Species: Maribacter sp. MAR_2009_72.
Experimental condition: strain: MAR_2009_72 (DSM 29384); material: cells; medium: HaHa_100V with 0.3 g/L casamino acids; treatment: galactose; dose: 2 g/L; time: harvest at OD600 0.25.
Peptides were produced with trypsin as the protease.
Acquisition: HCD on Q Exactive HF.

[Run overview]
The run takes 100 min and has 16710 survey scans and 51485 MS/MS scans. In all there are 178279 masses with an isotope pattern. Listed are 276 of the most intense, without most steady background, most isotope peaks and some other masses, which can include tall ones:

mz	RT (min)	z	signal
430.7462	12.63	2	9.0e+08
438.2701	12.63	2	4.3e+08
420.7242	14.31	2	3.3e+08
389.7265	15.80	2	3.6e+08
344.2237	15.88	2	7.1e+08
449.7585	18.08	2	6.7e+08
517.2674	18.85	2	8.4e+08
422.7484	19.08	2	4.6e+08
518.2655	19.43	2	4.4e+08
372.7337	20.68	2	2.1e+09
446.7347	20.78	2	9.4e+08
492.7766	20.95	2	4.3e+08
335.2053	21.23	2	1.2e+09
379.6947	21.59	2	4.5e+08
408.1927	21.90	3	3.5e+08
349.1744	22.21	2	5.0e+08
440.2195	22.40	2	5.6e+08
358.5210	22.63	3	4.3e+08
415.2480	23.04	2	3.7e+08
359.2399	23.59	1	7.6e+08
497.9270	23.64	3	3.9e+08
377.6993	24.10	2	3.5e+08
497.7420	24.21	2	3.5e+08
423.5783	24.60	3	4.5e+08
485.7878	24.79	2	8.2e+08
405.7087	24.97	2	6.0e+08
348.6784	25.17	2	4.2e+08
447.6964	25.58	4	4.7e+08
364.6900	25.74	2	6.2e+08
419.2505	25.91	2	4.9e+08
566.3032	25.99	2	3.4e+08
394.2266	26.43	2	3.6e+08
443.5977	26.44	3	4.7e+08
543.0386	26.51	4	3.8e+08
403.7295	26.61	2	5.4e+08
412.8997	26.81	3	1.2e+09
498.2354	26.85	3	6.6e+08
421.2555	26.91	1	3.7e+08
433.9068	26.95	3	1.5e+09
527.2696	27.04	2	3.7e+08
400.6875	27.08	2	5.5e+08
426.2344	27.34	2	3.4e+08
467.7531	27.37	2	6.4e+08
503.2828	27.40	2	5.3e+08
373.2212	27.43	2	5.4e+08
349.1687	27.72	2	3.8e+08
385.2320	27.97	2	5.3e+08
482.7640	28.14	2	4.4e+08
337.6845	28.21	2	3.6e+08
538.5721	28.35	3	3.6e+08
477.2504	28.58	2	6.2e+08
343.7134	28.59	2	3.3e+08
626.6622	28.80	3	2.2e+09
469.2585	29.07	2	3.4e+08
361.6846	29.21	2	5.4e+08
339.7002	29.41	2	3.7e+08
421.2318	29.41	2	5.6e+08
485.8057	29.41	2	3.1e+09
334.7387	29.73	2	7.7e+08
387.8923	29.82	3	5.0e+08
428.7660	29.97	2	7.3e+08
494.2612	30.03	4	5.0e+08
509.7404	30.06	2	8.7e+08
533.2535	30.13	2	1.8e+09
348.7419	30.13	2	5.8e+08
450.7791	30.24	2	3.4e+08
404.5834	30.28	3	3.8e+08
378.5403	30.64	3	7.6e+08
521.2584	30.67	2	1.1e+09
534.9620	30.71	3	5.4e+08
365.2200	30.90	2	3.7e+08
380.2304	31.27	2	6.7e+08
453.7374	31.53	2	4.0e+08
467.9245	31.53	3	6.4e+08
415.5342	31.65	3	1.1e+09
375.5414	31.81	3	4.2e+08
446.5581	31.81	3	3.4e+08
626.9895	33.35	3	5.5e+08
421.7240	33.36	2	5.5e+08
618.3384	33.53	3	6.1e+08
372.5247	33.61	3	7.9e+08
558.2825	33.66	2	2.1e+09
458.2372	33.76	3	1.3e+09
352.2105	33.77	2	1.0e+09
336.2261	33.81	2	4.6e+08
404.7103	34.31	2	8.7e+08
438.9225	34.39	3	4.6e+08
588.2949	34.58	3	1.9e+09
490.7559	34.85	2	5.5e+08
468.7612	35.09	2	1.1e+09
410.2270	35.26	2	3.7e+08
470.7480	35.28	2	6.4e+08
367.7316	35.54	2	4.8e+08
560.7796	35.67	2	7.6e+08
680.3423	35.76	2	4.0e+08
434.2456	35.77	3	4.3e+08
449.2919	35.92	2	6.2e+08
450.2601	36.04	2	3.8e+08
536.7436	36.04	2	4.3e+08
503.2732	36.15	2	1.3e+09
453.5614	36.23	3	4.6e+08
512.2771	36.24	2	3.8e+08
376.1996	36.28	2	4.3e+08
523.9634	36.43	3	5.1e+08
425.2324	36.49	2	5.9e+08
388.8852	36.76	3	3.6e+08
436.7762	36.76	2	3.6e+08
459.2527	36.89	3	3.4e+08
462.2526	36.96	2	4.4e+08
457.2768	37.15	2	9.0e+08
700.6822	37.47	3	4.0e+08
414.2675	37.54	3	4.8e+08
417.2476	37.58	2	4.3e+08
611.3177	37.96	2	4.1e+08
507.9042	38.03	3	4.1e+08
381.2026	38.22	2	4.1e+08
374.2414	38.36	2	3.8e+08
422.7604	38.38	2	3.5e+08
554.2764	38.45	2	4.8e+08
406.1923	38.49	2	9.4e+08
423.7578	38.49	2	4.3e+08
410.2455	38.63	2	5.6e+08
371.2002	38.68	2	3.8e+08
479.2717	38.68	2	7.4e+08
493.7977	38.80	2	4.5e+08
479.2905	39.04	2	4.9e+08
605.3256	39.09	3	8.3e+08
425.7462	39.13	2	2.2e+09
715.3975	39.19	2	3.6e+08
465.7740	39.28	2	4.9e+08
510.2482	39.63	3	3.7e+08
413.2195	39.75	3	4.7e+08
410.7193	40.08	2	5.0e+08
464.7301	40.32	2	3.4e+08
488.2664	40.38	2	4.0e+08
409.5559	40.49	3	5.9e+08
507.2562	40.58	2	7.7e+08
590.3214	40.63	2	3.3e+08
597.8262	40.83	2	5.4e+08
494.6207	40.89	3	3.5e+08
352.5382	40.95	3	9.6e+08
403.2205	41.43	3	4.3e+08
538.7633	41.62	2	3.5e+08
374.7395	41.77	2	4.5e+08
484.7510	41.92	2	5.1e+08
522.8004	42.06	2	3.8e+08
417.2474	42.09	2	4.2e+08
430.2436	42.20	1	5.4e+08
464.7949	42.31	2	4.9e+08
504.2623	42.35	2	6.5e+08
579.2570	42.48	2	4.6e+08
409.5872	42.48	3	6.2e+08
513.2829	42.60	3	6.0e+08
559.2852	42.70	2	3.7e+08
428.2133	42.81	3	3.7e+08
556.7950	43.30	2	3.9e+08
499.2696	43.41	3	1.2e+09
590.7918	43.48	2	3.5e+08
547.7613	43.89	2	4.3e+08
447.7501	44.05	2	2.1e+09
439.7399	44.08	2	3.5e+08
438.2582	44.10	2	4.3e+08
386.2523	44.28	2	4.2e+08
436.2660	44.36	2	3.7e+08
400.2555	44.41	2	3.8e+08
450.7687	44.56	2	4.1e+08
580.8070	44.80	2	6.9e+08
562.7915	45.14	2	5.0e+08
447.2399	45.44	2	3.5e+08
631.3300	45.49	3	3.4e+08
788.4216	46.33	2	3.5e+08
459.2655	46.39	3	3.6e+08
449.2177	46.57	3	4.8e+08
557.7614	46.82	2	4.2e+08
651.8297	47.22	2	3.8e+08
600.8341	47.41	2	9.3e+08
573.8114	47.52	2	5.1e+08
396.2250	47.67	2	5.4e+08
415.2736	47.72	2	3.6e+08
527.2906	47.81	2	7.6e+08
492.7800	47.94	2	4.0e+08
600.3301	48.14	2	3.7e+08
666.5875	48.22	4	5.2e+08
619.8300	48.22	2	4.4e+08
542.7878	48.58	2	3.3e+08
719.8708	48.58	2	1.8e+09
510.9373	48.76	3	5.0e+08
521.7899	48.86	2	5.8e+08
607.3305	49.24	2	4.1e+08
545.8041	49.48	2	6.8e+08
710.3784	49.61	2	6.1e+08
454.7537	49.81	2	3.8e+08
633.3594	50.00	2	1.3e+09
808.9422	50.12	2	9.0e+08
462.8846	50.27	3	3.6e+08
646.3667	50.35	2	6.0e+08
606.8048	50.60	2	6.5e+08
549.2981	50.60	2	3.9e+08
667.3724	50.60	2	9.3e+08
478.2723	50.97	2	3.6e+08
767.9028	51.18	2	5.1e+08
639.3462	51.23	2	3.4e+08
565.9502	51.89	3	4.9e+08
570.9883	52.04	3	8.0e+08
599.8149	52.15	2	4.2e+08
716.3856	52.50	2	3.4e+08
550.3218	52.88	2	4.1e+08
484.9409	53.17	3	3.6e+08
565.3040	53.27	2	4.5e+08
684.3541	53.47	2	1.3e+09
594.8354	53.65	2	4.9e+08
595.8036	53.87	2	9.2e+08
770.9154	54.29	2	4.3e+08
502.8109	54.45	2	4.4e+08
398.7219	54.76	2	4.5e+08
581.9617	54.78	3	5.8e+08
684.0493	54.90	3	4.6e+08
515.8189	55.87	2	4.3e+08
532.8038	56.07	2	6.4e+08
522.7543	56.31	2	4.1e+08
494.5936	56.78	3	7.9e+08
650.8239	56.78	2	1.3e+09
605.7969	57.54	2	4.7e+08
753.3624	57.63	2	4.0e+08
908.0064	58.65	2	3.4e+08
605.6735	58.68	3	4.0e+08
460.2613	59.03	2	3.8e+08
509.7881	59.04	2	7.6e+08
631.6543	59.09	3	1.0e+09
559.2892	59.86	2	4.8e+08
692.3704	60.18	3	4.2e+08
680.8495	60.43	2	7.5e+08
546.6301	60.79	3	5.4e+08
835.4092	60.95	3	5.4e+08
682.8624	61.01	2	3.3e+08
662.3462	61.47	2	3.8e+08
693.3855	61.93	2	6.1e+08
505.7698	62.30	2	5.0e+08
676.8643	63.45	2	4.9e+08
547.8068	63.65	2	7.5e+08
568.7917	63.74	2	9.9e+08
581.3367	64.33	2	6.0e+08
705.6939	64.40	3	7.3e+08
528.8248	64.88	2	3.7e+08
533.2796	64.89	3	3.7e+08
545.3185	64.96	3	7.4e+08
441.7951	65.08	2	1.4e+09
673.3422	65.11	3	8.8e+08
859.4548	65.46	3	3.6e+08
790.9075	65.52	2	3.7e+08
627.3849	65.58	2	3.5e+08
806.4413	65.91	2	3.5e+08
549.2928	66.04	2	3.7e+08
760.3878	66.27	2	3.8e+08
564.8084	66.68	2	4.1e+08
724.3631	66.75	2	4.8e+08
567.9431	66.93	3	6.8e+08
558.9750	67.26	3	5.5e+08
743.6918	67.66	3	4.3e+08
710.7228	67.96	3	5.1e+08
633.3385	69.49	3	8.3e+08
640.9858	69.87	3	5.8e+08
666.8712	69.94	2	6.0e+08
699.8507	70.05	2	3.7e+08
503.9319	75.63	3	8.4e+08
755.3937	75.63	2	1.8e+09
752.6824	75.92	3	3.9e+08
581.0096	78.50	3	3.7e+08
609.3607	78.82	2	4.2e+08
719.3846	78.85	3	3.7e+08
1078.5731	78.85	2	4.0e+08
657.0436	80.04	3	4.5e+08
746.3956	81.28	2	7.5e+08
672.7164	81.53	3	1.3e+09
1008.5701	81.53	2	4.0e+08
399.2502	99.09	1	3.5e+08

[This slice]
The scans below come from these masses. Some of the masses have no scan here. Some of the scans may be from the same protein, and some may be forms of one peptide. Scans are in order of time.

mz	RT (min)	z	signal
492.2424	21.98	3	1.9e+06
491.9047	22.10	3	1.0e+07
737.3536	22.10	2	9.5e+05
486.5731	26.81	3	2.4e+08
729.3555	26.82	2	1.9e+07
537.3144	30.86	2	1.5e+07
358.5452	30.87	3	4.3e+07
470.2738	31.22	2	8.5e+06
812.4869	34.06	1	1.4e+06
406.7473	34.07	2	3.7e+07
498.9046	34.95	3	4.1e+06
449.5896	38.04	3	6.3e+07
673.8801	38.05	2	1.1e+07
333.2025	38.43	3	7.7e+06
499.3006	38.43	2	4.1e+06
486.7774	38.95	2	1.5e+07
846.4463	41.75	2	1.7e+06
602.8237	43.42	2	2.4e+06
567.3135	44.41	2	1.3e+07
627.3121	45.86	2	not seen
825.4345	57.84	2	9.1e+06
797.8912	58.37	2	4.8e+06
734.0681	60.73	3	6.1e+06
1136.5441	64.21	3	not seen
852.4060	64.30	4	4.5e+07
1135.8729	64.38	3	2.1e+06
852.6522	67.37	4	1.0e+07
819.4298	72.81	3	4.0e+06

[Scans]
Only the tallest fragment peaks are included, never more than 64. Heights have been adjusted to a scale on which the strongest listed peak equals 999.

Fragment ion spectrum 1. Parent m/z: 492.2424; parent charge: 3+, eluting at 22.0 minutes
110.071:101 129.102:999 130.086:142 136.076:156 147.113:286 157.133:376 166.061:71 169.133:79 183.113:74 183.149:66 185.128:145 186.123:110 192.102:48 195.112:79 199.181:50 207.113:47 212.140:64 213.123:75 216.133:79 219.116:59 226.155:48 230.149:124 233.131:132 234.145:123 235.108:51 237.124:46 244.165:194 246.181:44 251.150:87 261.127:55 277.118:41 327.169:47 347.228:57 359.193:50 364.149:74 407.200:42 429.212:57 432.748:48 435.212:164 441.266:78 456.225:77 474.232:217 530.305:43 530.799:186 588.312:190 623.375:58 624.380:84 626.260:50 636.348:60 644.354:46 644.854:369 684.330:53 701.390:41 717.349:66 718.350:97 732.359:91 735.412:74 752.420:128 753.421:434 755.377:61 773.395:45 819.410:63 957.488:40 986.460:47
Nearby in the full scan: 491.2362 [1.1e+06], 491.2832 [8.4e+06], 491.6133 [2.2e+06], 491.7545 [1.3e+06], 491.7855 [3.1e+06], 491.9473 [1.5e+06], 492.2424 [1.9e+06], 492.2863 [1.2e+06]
ID: M(+15.99)LINSGSAGDHEVK via the M+1 peak
Confidence: 85%
Competing matches: other (confidence 15%)
Peak labels:
- y1, 147.113
- y2, 246.181
- y6, 684.330
- y10, 986.460
- b2, 261.127
- y1-H2O, 129.102
- y1-NH3, 130.086
- a2, 233.131
- imm H, 110.071

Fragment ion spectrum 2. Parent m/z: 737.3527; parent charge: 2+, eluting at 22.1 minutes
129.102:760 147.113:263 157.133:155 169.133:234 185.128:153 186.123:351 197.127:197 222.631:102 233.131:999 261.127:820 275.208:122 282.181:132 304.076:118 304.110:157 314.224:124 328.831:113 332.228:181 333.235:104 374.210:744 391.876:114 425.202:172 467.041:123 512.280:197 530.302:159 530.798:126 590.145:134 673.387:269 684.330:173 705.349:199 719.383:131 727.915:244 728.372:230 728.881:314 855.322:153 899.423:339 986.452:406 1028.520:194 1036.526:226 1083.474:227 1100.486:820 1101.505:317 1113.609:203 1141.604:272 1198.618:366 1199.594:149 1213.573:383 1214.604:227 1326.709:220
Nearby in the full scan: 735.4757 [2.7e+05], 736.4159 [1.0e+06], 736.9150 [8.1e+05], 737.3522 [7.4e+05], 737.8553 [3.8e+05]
ID: M(+15.99)LINSGSAGDHEVK
Confidence: 99%
Peak labels:
- y1, 147.113
- y4, 512.280
- y6, 684.330
- y9, 899.423
- y10, 986.452
- y11, 1100.486
- y12, 1213.573
- b2, 261.127
- b3, 374.210
- y1-H2O, 129.102
- y11-NH3, 1083.474
- b2-CH4SO, 197.127
- a2, 233.131
- prec-CH4SO²⁺, 705.349

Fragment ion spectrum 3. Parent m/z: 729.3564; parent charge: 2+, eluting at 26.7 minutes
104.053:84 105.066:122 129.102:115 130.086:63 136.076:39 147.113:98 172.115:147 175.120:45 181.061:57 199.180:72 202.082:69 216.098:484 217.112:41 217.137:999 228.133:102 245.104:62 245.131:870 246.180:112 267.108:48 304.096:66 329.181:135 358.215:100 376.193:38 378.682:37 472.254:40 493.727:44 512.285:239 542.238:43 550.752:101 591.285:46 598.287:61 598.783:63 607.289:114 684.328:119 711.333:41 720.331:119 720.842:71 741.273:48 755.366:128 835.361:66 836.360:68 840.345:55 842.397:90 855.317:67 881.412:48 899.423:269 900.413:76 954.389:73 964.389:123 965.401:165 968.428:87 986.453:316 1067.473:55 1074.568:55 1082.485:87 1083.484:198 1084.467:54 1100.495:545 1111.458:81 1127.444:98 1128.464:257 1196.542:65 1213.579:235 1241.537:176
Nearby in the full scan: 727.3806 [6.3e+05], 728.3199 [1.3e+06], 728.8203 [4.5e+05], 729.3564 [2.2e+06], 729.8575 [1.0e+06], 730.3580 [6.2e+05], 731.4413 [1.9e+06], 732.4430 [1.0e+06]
Relative to scan 2, this peptide measures about 15.99 Da lighter. Shared peaks include scan 2's y1, y4, y6, y9, y10, y11 and y12. Moved by the same mass: that scan's b2 to 245.131, b3 to 358.215.
ID: MLINSGSAGDHEVK
Confidence: 99%
Peak labels:
- y1, 147.113
- y2, 246.180
- y4, 512.285
- y6, 684.328
- y7, 755.366
- y8, 842.397
- y9, 899.423
- y10, 986.453
- y10²⁺, 493.727
- y11, 1100.495
- y11²⁺, 550.752
- y12, 1213.579
- y12²⁺, 607.289
- b2, 245.131
- b3, 358.215
- b4, 472.254
- b11, 1083.484
- y1-H2O, 129.102
- y1-NH3, 130.086
- y9-H2O, 881.412
- y10-H2O, 968.428
- y11-H2O, 1082.485
- y12-NH3, 1196.542
- y12-H2O²⁺, 598.287
- y12-NH3²⁺, 598.783
- a2, 217.137
- prec-NH3²⁺, 720.842
- internal NS, 202.082
- internal GSA, 216.098
- internal IN, 228.133
- internal HE, 267.108
- imm M, 104.053

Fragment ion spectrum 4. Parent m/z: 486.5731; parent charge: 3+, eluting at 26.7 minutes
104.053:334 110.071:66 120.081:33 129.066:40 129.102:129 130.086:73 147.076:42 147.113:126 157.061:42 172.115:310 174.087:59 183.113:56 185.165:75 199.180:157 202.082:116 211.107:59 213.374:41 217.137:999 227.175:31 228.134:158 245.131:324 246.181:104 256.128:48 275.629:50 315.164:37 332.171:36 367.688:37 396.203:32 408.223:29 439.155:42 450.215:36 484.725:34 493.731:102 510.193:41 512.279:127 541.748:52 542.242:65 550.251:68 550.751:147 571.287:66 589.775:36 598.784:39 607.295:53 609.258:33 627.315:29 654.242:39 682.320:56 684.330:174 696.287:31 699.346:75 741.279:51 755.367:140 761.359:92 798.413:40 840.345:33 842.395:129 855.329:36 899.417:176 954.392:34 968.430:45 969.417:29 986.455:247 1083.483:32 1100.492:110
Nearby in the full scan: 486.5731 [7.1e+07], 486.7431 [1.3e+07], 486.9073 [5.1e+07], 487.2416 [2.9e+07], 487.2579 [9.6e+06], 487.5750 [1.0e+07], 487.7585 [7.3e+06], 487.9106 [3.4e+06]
Same neutral mass as scan 3, at another charge and at about the same time. Shared peaks include that scan's y7, y8, y9, y10, y10²⁺, y11, y11²⁺ and y12²⁺.
ID: MLINSGSAGDHEVK
Confidence: 99%
Peak labels:
- y1, 147.113
- y2, 246.181
- y4, 512.279
- y5, 627.315
- y6, 684.330
- y7, 755.367
- y8, 842.395
- y9, 899.417
- y9²⁺, 450.215
- y10, 986.455
- y10²⁺, 493.731
- y11, 1100.492
- y11²⁺, 550.751
- y12²⁺, 607.295
- b2, 245.131
- b11, 1083.483
- b11²⁺, 542.242
- y1-H2O, 129.102
- y1-NH3, 130.086
- y10-H2O, 968.430
- y10-NH3, 969.417
- y10-H2O²⁺, 484.725
- y11-H2O²⁺, 541.748
- y12-NH3²⁺, 598.784
- a2, 217.137
- internal AG, 129.066
- internal NS-CO, 174.087
- internal LI-CO, 199.180
- internal NS, 202.082
- internal LI, 227.175
- internal IN, 228.134
- internal INS, 315.164
- internal GDHE, 439.155
- imm M, 104.053
- imm H, 110.071

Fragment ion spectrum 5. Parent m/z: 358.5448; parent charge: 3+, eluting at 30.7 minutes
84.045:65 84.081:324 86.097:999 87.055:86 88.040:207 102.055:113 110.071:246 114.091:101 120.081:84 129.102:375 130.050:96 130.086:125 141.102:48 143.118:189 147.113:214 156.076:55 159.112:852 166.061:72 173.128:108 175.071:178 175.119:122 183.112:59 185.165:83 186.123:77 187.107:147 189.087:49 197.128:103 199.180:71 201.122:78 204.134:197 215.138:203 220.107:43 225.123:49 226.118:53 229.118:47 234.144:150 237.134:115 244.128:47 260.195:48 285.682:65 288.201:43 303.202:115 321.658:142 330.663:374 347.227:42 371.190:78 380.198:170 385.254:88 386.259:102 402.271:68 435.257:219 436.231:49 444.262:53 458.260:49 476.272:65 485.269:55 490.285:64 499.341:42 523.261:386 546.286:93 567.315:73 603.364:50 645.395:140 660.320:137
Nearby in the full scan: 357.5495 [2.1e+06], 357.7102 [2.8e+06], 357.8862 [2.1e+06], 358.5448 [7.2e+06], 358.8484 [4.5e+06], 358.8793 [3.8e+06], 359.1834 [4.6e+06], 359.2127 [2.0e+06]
ID: SVEIDKVVGK
Confidence: 85%
Competing matches: SIEVDKVVGK (confidence 10%)
More than one sequence is compatible with the scan.
Peak labels for the first candidate:
- y1, 147.113
- y2, 204.134
- y3, 303.202
- y4, 402.271
- y6, 645.395
- y8²⁺, 444.262
- b2, 187.107
- y1-H2O, 129.102
- y1-NH3, 130.086
- y2-H2O, 186.123
- y8-H2O²⁺, 435.257
- a2, 159.112
- imm E-H2O, 84.045
- imm K-NH3, 84.081
- imm L/I, 86.097
- imm D, 88.040
- imm E, 102.055

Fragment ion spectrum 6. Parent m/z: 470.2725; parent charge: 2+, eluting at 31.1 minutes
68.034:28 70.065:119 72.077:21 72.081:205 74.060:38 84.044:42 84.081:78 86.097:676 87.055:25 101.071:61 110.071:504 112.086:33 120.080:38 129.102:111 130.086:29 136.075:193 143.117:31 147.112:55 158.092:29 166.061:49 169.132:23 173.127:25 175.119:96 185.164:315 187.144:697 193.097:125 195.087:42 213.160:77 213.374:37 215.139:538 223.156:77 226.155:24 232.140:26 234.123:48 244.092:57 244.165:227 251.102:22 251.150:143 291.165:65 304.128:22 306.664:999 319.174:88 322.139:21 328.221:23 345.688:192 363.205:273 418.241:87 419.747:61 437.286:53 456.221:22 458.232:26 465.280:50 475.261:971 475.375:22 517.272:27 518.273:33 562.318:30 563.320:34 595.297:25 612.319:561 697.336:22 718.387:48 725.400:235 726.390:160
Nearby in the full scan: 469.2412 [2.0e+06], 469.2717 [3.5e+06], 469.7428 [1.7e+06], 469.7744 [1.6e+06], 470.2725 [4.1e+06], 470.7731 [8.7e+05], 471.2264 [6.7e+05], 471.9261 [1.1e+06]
ID: TLLHGVSGR
Confidence: 99%
Peak labels:
- y1, 175.119
- y2, 232.140
- y3, 319.174
- y4, 418.241
- y5, 475.261
- y6, 612.319
- y6²⁺, 306.664
- y7, 725.400
- y7²⁺, 363.205
- y8²⁺, 419.747
- b2, 215.139
- b3, 328.221
- b4, 465.280
- y1-NH3, 158.092
- y5-NH3, 458.232
- y6-NH3, 595.297
- a1, 74.060
- a2, 187.144
- a4, 437.286
- internal HG, 195.087
- internal LH-CO, 223.156
- internal LH, 251.150
- imm V, 72.081
- imm L/I, 86.097
- imm H, 110.071
- imm R-NH3, 112.086

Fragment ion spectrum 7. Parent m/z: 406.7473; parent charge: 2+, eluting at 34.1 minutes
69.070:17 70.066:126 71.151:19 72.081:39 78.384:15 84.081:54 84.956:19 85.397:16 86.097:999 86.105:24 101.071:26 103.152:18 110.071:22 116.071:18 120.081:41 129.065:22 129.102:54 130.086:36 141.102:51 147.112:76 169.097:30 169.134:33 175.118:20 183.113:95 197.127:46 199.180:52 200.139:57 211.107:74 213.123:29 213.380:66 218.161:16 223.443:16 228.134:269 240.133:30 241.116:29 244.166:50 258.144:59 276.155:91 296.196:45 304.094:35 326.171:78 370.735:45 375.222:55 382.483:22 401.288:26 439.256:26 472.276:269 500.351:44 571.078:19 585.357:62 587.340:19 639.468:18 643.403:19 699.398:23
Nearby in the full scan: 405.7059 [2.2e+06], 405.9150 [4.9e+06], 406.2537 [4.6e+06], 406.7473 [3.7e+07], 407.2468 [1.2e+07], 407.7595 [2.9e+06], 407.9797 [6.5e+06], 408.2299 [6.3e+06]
ID: LNLPVEK
Confidence: 99%
Peak labels:
- y1, 147.112
- y2, 276.155
- y3, 375.222
- y4, 472.276
- y5, 585.357
- y6, 699.398
- b2, 228.134
- y1-H2O, 129.102
- y1-NH3, 130.086
- y2-H2O, 258.144
- b2-NH3, 211.107
- a2, 200.139
- internal PV-CO, 169.134
- internal PV, 197.127
- internal PVE, 326.171
- internal LPVE, 439.256
- imm P, 70.066
- imm V, 72.081
- imm K-NH3, 84.081
- imm L/I, 86.097

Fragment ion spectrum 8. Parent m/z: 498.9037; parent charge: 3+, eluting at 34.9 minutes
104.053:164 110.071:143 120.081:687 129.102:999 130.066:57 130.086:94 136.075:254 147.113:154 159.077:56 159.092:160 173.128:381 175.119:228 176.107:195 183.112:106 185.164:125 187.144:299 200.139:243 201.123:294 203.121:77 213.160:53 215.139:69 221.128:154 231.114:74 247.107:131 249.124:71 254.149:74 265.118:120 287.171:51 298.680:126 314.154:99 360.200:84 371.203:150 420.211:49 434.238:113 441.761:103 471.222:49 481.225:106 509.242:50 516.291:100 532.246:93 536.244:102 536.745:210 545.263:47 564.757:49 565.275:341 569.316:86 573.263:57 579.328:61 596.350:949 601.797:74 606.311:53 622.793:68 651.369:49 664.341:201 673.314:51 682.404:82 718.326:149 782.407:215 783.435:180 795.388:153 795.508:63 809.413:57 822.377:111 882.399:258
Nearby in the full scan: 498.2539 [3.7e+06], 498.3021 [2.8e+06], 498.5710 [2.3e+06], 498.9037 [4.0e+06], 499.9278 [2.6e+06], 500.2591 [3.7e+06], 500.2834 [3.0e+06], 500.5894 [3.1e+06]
ID: EYLQDKWNNER
Confidence: 90%
Peak labels:
- y1, 175.119
- y4, 532.246
- y5, 718.326
- y7²⁺, 481.225
- y9²⁺, 601.797
- y8-NH3²⁺, 536.745
- a2, 265.118
- imm Y, 136.075
- imm W, 159.092
Further peaks fit a co-eluting peptide: ISMVMTGTR/2 at m/z 498.25, with b2 201.123, y4 434.238, y5 565.275, y6 664.341, y7 795.388

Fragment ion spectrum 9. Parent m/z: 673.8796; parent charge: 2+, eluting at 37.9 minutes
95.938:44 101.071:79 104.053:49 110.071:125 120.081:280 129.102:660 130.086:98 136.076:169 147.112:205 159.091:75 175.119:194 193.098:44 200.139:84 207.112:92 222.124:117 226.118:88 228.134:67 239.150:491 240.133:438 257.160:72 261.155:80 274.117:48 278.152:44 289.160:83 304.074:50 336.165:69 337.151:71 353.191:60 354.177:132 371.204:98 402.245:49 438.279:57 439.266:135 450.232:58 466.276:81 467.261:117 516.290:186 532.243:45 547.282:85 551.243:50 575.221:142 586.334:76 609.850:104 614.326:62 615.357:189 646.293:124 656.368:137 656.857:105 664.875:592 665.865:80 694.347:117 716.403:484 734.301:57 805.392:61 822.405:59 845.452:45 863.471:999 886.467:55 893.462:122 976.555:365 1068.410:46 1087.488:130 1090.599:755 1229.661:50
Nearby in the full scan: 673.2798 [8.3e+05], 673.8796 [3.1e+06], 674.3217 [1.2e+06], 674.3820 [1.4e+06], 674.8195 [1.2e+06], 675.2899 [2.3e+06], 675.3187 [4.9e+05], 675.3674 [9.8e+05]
ID: QKNIFTVNINR
Confidence: 99%
Peak labels:
- y1, 175.119
- y2, 289.160
- y3, 402.245
- y4, 516.290
- y5, 615.357
- y6, 716.403
- y7, 863.471
- y8, 976.555
- y9, 1090.599
- y10²⁺, 609.850
- b2, 257.160
- b3, 371.204
- b2-H2O, 239.150
- b2-NH3, 240.133
- b3-H2O, 353.191
- b3-NH3, 354.177
- b4-H2O, 466.276
- b4-NH3, 467.261
- b5-NH3, 614.326
- a1, 101.071
- prec-H2O²⁺, 664.875
- internal NI-CO, 200.139
- internal NI, 228.134
- imm F, 120.081

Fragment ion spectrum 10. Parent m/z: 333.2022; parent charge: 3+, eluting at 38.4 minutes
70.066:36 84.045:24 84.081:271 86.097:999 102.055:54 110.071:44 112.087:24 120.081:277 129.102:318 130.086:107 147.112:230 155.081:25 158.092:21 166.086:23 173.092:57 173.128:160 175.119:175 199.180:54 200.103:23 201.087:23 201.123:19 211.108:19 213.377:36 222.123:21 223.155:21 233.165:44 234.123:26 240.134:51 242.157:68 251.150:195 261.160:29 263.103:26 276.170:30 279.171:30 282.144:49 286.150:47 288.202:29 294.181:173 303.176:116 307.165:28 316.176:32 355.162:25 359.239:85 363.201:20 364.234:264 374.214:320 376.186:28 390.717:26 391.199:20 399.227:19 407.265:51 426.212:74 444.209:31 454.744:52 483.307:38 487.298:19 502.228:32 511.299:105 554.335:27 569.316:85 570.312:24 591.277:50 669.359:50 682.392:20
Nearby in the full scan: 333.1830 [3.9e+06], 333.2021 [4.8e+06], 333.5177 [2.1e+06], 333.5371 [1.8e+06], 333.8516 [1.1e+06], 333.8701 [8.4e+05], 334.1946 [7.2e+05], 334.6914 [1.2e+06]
ID: LHLFIAQR
Confidence: 99%
Peak labels:
- y1, 175.119
- y2, 303.176
- y3, 374.214
- y4, 487.298
- b2, 251.150
- b3, 364.234
- b4, 511.299
- y1-NH3, 158.092
- y2-NH3, 286.150
- a2, 223.155
- a4, 483.307
- internal AQ, 200.103
- internal LF-CO, 233.165
- internal LF, 261.160
- imm Q-NH3, 84.045
- imm L/I, 86.097
- imm H, 110.071
- imm R-NH3, 112.087
- imm F, 120.081

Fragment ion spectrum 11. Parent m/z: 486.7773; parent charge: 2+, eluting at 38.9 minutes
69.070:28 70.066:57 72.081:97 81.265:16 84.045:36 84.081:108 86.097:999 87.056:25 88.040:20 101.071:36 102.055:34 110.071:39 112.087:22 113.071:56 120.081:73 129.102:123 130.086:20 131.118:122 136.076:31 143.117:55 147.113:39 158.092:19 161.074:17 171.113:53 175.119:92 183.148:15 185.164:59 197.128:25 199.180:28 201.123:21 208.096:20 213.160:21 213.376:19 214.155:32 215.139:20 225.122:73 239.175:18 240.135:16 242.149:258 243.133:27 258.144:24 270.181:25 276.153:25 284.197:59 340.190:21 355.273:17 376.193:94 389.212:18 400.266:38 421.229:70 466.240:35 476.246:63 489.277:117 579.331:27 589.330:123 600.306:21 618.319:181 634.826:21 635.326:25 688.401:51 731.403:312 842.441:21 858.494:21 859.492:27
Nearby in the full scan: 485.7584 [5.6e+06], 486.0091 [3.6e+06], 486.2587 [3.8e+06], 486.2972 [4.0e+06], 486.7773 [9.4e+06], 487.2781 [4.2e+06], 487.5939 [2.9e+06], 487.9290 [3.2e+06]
ID: IQIELGSGR
Confidence: 99%
Peak labels:
- y1, 175.119
- y4, 376.193
- y5, 489.277
- y6, 618.319
- y7, 731.403
- b2, 242.149
- y1-NH3, 158.092
- y6-H2O, 600.306
- y8-NH3, 842.441
- y8-H2O²⁺, 421.229
- b2-NH3, 225.122
- a2, 214.155
- internal LG-CO, 143.117
- internal LG, 171.113
- internal IE-CO, 215.139
- internal LGS-H2O, 240.135
- internal IE, 243.133
- internal LGS, 258.144
- imm E-H2O, 84.045
- imm L/I, 86.097
- imm Q, 101.071
- imm E, 102.055
- imm R-NH3, 112.087

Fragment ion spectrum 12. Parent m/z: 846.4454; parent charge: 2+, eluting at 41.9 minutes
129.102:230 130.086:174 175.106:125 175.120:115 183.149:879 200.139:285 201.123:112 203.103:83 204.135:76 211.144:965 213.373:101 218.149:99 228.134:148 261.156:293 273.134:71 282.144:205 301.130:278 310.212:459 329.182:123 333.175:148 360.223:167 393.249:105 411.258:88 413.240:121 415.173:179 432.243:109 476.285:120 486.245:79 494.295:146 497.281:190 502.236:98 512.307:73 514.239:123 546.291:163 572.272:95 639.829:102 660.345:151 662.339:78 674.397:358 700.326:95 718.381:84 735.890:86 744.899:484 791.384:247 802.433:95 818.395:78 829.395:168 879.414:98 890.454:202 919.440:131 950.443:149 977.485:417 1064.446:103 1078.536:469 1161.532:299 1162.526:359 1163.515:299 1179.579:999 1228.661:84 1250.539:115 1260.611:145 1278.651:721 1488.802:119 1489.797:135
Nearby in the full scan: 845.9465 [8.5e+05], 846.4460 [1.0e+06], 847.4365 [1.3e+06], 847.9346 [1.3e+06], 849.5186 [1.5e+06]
ID: TTPIVTTSVMYHVGGK via the M+1 peak
Confidence: 99%
Peak labels:
- y2, 204.135
- y3, 261.156
- y4, 360.223
- y5, 497.281
- y6, 660.345
- y7, 791.384
- y8, 890.454
- y9, 977.485
- y10, 1078.536
- y11, 1179.579
- y12, 1278.651
- y12²⁺, 639.829
- y14, 1488.802
- y14²⁺, 744.899
- b2, 203.103
- b4, 413.240
- b5, 512.307
- y1-H2O, 129.102
- y1-NH3, 130.086
- y14-H2O²⁺, 735.890
- b3-H2O, 282.144
- b5-H2O, 494.295
- a2, 175.106
- internal PI-CO, 183.149
- internal VT, 201.123
- internal PI, 211.144
- internal YH-CO, 273.134
- internal YH, 301.130
- internal PIV, 310.212
- internal TPIV, 411.258
- y14 M+1, 1489.797

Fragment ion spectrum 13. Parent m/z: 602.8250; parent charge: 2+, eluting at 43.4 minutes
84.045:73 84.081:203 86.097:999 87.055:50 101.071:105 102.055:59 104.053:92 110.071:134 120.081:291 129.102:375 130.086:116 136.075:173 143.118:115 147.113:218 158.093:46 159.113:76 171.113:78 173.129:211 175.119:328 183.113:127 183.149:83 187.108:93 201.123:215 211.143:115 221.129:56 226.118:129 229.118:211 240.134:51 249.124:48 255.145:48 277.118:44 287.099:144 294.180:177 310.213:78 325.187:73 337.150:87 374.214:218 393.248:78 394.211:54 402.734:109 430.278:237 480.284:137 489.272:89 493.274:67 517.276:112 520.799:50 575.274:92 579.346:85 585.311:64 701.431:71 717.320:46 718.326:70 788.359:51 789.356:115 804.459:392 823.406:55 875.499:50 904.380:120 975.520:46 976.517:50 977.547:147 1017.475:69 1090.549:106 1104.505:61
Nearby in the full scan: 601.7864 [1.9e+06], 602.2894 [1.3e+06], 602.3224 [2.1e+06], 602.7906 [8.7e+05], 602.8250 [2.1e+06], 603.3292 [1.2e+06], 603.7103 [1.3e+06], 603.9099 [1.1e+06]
ID: unidentified

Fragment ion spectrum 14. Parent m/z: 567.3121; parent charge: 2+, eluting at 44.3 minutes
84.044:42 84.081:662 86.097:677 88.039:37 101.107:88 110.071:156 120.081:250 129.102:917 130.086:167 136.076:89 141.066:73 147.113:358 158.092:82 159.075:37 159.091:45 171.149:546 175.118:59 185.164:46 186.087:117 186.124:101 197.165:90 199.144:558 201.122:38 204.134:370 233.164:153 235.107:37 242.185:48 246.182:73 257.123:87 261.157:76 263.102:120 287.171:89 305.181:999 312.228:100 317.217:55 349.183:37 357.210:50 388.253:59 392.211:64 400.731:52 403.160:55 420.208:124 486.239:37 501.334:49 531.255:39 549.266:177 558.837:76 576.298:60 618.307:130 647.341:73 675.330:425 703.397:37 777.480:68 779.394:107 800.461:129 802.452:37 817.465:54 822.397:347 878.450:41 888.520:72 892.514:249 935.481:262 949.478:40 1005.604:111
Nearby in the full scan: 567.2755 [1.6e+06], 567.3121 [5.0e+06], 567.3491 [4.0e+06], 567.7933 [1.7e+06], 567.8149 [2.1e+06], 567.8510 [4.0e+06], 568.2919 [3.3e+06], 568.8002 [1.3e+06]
ID: VVLFGPESTGK
Confidence: 99%
Peak labels:
- y1, 147.113
- y2, 204.134
- y3, 305.181
- y4, 392.211
- y6, 618.307
- y7, 675.330
- y8, 822.397
- y9, 935.481
- b2, 199.144
- b3, 312.228
- y1-H2O, 129.102
- y1-NH3, 130.086
- y2-H2O, 186.124
- y3-H2O, 287.171
- a2, 171.149
- internal TG-H2O, 141.066
- internal TG, 159.075
- internal LF-CO, 233.164
- internal LF, 261.157
- imm E-H2O, 84.044
- imm K-NH3, 84.081
- imm L/I, 86.097
- imm K, 101.107
- imm F, 120.081
Further peaks fit a co-eluting peptide: KIDYILAAVK/2 at m/z 567.35, with b2 242.185, y2 246.182, y3 317.217, b3 357.210, y4 388.253, y7 777.480, b8 888.520, y8 892.514

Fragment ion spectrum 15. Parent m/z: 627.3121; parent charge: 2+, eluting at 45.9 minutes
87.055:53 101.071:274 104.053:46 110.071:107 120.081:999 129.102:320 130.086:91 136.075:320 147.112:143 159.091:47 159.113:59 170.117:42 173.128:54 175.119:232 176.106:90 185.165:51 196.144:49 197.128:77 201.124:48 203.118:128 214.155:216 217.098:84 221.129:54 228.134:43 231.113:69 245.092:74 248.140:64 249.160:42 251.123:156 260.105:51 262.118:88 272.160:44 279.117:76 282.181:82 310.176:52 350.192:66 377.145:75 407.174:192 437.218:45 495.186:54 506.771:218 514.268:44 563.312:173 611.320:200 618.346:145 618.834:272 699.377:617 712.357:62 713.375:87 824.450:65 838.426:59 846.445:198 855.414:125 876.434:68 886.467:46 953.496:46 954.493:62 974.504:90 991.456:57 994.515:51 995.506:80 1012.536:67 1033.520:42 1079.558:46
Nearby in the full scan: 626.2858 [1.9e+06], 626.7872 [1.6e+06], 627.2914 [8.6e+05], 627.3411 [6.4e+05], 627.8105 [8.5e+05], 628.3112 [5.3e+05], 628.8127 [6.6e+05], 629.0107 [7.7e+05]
ID: FMQFPSATPAR via the M+1 peak
Confidence: 65%
Competing matches: other (confidence 35%)
Peak labels:
- y1, 175.119
- y7, 699.377
- y7²⁺, 350.192
- y8, 846.445
- y9, 974.504
- b2, 279.117
- b3, 407.174
- a2, 251.123
- imm Q, 101.071
- imm M, 104.053
- imm F, 120.081

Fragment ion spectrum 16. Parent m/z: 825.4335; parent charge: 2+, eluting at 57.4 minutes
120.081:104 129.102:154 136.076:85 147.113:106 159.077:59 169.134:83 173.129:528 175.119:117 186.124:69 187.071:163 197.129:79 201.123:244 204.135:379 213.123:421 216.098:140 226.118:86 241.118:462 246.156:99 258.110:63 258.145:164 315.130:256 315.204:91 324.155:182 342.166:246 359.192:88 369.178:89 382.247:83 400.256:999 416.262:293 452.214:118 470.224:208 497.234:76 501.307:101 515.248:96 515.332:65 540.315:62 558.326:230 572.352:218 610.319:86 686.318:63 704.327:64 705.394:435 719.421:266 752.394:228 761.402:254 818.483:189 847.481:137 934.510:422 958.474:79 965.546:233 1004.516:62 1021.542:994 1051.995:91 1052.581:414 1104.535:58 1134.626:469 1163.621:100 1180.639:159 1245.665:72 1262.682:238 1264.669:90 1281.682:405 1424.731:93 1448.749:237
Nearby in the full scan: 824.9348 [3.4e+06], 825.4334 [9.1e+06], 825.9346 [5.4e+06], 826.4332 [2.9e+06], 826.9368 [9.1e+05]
ID: no reliable match
Some peaks fit a peptide that may have been co-isolated: TVGEQLSSQFGVGLAR/2 at m/z 824.94, with y1 175.119, b2 201.123, y2 246.156, b3 258.145, y4 416.262, b5 515.248, y5 515.332, y6 572.352, y7 719.421, y8 847.481, y9 934.510, y10 1021.542, y11 1134.626, y12 1262.682, y14 1448.749

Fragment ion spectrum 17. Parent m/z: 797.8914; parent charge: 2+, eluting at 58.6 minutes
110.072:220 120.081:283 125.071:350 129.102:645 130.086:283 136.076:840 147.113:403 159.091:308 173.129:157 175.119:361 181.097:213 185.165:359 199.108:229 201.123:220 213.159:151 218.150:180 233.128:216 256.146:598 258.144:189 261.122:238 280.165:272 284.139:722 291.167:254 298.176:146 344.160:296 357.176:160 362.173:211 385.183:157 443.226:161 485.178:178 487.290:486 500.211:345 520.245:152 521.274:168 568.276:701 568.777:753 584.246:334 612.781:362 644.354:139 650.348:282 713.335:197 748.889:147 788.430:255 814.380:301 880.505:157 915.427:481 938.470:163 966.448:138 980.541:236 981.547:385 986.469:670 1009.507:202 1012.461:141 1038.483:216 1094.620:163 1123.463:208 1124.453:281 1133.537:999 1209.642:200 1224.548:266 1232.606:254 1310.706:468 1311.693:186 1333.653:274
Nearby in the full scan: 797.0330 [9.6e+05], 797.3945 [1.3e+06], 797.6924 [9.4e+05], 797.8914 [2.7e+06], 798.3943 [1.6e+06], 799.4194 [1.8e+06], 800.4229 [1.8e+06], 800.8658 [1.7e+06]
ID: YPTVFATTGYNFGR via the M+1 peak
Confidence: 99%
Peak labels:
- y1, 175.119
- y6, 713.335
- y7, 814.380
- y8, 915.427
- y9, 986.469
- y10, 1133.537
- y11, 1232.606
- y12, 1333.653
- b2, 261.122
- b3, 362.173
- b9, 938.470
- b3-H2O, 344.160
- b4-H2O, 443.226
- a2, 233.128
- internal PTV-H2O, 280.165
- internal PTV, 298.176
- imm F, 120.081
- imm Y, 136.076

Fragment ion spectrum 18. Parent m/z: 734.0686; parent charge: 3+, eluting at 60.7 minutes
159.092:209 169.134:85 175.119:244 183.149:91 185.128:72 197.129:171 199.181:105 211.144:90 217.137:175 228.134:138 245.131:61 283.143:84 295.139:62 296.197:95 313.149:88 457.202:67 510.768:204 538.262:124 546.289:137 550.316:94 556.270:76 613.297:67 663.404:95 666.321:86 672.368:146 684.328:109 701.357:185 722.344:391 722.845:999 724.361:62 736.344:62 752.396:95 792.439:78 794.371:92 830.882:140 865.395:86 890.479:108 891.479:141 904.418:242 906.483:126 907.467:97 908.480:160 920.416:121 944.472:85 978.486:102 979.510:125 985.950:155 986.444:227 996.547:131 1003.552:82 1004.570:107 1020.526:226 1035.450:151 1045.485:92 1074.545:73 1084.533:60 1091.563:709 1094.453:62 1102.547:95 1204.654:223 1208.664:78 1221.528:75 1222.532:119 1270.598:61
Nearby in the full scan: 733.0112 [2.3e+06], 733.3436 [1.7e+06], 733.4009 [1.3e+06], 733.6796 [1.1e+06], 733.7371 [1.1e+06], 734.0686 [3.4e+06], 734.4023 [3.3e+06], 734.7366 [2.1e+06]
ID: LALGAGTITVTVGTGTNPTAEVR via the M+1 peak
Confidence: 85%
Competing matches: other (confidence 15%)
Peak labels:
- y1, 175.119
- y6, 672.368
- y9, 944.472
- y11, 1102.547
- b2, 185.128
- y11-H2O, 1084.533

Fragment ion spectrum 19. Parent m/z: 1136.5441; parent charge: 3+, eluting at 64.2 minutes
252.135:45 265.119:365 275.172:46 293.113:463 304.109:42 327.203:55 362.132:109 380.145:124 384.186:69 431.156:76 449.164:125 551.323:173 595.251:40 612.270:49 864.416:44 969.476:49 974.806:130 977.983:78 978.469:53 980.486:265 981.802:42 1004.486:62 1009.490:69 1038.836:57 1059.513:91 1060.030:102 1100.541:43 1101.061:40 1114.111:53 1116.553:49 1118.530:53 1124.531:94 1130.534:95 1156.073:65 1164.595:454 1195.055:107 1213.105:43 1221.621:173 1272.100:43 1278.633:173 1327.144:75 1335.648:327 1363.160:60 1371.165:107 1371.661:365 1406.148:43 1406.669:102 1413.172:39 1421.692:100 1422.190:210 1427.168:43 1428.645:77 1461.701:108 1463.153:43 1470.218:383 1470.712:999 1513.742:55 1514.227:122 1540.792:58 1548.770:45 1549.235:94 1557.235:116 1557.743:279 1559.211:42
ID: YESSPTANNNPIYNLFETENRREDYIAGK via the M+2 peak
Confidence: 65%
Competing matches: YESSPTAN(+0.98)NNPIYNLFETENRREDYIAGK via the M+1 peak (confidence 30%)
The 1 Da shift has two readings: isotope or deamidation.
Peak labels for the first candidate:
- y3, 275.172
- y5, 551.323
- y10, 1221.621
- y14²⁺, 864.416
- y16²⁺, 977.983
- y17²⁺, 1059.513
- y19²⁺, 1164.595
- y21²⁺, 1278.633
- y22²⁺, 1335.648
- y23²⁺, 1371.165
- y24²⁺, 1421.692
- y25²⁺, 1470.218
- y26²⁺, 1513.742
- y26³⁺, 1009.490
- y27²⁺, 1557.235
- b2, 293.113
- b3, 380.145
- y16-NH3²⁺, 969.476
- y19-NH3²⁺, 1156.073
- y20-NH3²⁺, 1213.105
- y22-NH3²⁺, 1327.144
- y24-NH3²⁺, 1413.172
- y25-NH3²⁺, 1461.701
- b3-H2O, 362.132
- b4-H2O, 449.164
- a2, 265.119
- internal PTAN, 384.186
- internal PTANNN, 612.270
- y23²⁺ M+1, 1371.661
- y24²⁺ M+1, 1422.190
- y25²⁺ M+1, 1470.712
- y27²⁺ M+1, 1557.743

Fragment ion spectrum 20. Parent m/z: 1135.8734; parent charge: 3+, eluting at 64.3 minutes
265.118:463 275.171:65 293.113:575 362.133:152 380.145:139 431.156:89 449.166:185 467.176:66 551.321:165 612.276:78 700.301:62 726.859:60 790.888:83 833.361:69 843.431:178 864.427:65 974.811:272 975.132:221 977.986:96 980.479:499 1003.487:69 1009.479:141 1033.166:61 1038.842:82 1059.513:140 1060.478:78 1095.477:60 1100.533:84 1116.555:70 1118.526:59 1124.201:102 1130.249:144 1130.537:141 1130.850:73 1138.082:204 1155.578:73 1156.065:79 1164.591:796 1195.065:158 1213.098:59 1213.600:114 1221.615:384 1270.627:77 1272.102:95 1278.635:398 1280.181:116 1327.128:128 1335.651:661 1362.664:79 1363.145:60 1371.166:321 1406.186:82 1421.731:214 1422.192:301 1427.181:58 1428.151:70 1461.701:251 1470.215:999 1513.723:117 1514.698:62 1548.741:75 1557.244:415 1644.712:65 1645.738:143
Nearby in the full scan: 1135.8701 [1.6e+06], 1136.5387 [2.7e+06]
ID: YESSPTANNNPIYNLFETENRREDYIAGK
Confidence: 99%
Peak labels:
- y3, 275.171
- y5, 551.321
- y13²⁺, 790.888
- y14²⁺, 864.427
- y16²⁺, 977.986
- y17²⁺, 1059.513
- y19²⁺, 1164.591
- y21²⁺, 1278.635
- y22²⁺, 1335.651
- y23²⁺, 1371.166
- y25²⁺, 1470.215
- y26²⁺, 1513.723
- y27²⁺, 1557.244
- b2, 293.113
- b3, 380.145
- b4, 467.176
- b24²⁺, 1428.151
- y19-H2O²⁺, 1155.578
- y19-NH3²⁺, 1156.065
- y20-NH3²⁺, 1213.098
- y22-NH3²⁺, 1327.128
- y23-NH3²⁺, 1362.664
- y25-NH3²⁺, 1461.701
- y27-NH3²⁺, 1548.741
- b3-H2O, 362.133
- b4-H2O, 449.166
- a2, 265.118
- internal PTANNN, 612.276
- y20-NH3²⁺ M+1, 1213.600

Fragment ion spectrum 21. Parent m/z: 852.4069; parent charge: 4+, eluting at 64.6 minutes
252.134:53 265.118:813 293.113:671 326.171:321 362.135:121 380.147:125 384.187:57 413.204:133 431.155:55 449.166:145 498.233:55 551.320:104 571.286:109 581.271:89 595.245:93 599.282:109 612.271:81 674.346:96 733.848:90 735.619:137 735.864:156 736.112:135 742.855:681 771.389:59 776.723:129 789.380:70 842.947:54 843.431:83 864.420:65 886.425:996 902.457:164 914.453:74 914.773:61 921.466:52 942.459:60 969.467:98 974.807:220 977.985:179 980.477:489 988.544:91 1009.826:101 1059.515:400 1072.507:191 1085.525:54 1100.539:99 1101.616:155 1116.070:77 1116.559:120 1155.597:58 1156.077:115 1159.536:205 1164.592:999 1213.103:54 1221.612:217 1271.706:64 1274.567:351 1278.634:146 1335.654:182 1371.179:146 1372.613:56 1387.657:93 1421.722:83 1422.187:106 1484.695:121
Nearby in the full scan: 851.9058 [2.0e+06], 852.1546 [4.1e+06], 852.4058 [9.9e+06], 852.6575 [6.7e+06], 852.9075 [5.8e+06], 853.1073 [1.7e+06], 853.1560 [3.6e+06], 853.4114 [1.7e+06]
ID: YESSPTANNNPIYNLFETENRREDYIAGK via the M+1 peak
Confidence: 90%
Peak labels:
- y5, 551.320
- y10, 1221.612
- y14²⁺, 864.420
- y16²⁺, 977.985
- y17²⁺, 1059.515
- y18²⁺, 1116.070
- y19²⁺, 1164.592
- y19³⁺, 776.723
- y21²⁺, 1278.634
- y22²⁺, 1335.654
- y23²⁺, 1371.179
- y23³⁺, 914.453
- y25³⁺, 980.477
- b2, 293.113
- b3, 380.147
- y16-NH3²⁺, 969.467
- y19-H2O²⁺, 1155.597
- y19-NH3²⁺, 1156.077
- y20-NH3²⁺, 1213.103
- b3-H2O, 362.135
- b4-H2O, 449.166
- a2, 265.118
- internal PTAN, 384.187
- internal PTANN, 498.233
- internal PTANNN, 612.271

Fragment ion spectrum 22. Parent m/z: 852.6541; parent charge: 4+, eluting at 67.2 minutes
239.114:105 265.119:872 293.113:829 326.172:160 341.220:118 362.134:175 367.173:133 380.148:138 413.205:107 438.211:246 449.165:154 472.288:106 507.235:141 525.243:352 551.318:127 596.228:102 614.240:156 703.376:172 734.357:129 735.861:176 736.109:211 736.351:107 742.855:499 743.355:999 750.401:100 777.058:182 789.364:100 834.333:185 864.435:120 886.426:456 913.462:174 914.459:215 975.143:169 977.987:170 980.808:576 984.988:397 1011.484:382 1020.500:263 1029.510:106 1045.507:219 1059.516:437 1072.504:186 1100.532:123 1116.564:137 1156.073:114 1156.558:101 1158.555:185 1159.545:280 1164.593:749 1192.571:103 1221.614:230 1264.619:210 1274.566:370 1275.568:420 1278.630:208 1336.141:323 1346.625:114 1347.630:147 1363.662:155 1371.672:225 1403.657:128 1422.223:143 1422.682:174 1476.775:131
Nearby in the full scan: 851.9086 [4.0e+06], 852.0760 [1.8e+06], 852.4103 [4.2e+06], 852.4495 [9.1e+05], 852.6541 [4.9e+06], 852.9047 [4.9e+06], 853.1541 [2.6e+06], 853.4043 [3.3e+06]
ID: YESSPTAN(+0.98)NNPIYNLFETENRREDYIAGK via the M+1 peak
Confidence: 70%
Competing matches: YESSPTANN(+0.98)NPIYNLFETENRREDYIAGK via the M+1 peak (confidence 10%); YESSPTANNNPIYNLFETENRREDYIAGK via the M+2 peak (confidence 5%)
The 1 Da shift has two readings: isotope or deamidation.
Peak labels for the first candidate:
- y5, 551.318
- y14²⁺, 864.435
- y16²⁺, 977.987
- y17²⁺, 1059.516
- y19²⁺, 1164.593
- y21²⁺, 1278.630
- y22²⁺, 1336.141
- y23²⁺, 1371.672
- y25³⁺, 980.808
- b2, 293.113
- b3, 380.148
- y19-NH3²⁺, 1156.073
- b3-H2O, 362.134
- b4-H2O, 449.165
- a2, 265.119

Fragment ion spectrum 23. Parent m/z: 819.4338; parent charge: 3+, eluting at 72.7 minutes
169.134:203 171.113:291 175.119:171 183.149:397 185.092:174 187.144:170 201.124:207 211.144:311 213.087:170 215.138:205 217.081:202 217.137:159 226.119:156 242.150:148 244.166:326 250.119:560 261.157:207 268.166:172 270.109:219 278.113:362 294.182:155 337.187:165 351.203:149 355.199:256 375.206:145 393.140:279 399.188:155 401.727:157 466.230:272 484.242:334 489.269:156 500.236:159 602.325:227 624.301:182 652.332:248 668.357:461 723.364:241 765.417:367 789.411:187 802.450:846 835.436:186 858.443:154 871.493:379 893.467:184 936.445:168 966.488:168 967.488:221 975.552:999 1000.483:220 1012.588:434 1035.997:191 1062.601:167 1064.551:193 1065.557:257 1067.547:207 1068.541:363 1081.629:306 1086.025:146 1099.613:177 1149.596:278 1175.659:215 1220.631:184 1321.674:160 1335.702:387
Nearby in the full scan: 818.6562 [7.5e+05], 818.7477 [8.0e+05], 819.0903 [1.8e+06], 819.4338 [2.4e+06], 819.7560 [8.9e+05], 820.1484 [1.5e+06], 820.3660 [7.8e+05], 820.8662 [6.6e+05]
ID: NYDVSPDYKVVSIPILYDINK via the M+1 peak
Confidence: 90%
Peak labels:
- y2, 261.157
- y4, 489.269
- y5, 652.332
- y6, 765.417
- y8, 975.552
- y10, 1175.659
- b2, 278.113
- b3, 393.140
- b16-H2O²⁺, 893.467
- a2, 250.119
- internal DVSP, 399.188

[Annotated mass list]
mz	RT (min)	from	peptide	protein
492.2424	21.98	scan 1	M(+15.99)LINSGSAGDHEVK via the M+1 peak	-
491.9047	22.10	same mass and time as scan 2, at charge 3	M(+15.99)LINSGSAGDHEVK	-
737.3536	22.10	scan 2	M(+15.99)LINSGSAGDHEVK	-
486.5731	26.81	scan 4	MLINSGSAGDHEVK	-
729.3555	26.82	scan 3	MLINSGSAGDHEVK	-
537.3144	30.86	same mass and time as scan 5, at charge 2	SVEIDKVVGK	-
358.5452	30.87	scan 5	SVEIDKVVGK	-
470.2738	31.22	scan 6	TLLHGVSGR	-
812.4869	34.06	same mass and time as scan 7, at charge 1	LNLPVEK	-
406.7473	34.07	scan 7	LNLPVEK	-
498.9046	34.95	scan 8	EYLQDKWNNER	Nicotinamide-nucleotide adenylyltransferase, NadR type (A0A1H4KA93)
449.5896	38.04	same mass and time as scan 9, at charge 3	QKNIFTVNINR	-
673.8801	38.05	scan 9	QKNIFTVNINR	-
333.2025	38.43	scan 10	LHLFIAQR	-
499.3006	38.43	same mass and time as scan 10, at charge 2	LHLFIAQR	-
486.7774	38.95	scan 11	IQIELGSGR	-
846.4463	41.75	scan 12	TTPIVTTSVMYHVGGK via the M+1 peak	-
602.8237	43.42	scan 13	unassigned	-
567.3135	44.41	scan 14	VVLFGPESTGK	Nicotinamide-nucleotide adenylyltransferase, NadR type (A0A1H4KA93)
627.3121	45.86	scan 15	FMQFPSATPAR via the M+1 peak (uncertain)	-
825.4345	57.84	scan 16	unassigned	-
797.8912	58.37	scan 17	YPTVFATTGYNFGR via the M+1 peak	-
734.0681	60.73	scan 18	LALGAGTITVTVGTGTNPTAEVR via the M+1 peak	-
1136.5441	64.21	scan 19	YESSPTANNNPIYNLFETENRREDYIAGK via the M+2 peak (uncertain)	-
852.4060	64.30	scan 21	YESSPTANNNPIYNLFETENRREDYIAGK via the M+1 peak	-
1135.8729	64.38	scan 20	YESSPTANNNPIYNLFETENRREDYIAGK	-
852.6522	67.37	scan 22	YESSPTAN(+0.98)NNPIYNLFETENRREDYIAGK via the M+1 peak (uncertain)	-
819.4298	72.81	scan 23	NYDVSPDYKVVSIPILYDINK via the M+1 peak	-

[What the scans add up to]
- Scans 8 and 14: 2 peptides of Nicotinamide-nucleotide adenylyltransferase, NadR type (SAMN05192540_0827, A0A1H4KA93, Maribacter dokdonensis). These scans cover residues 15-25 and 47-57 of its 187 residues.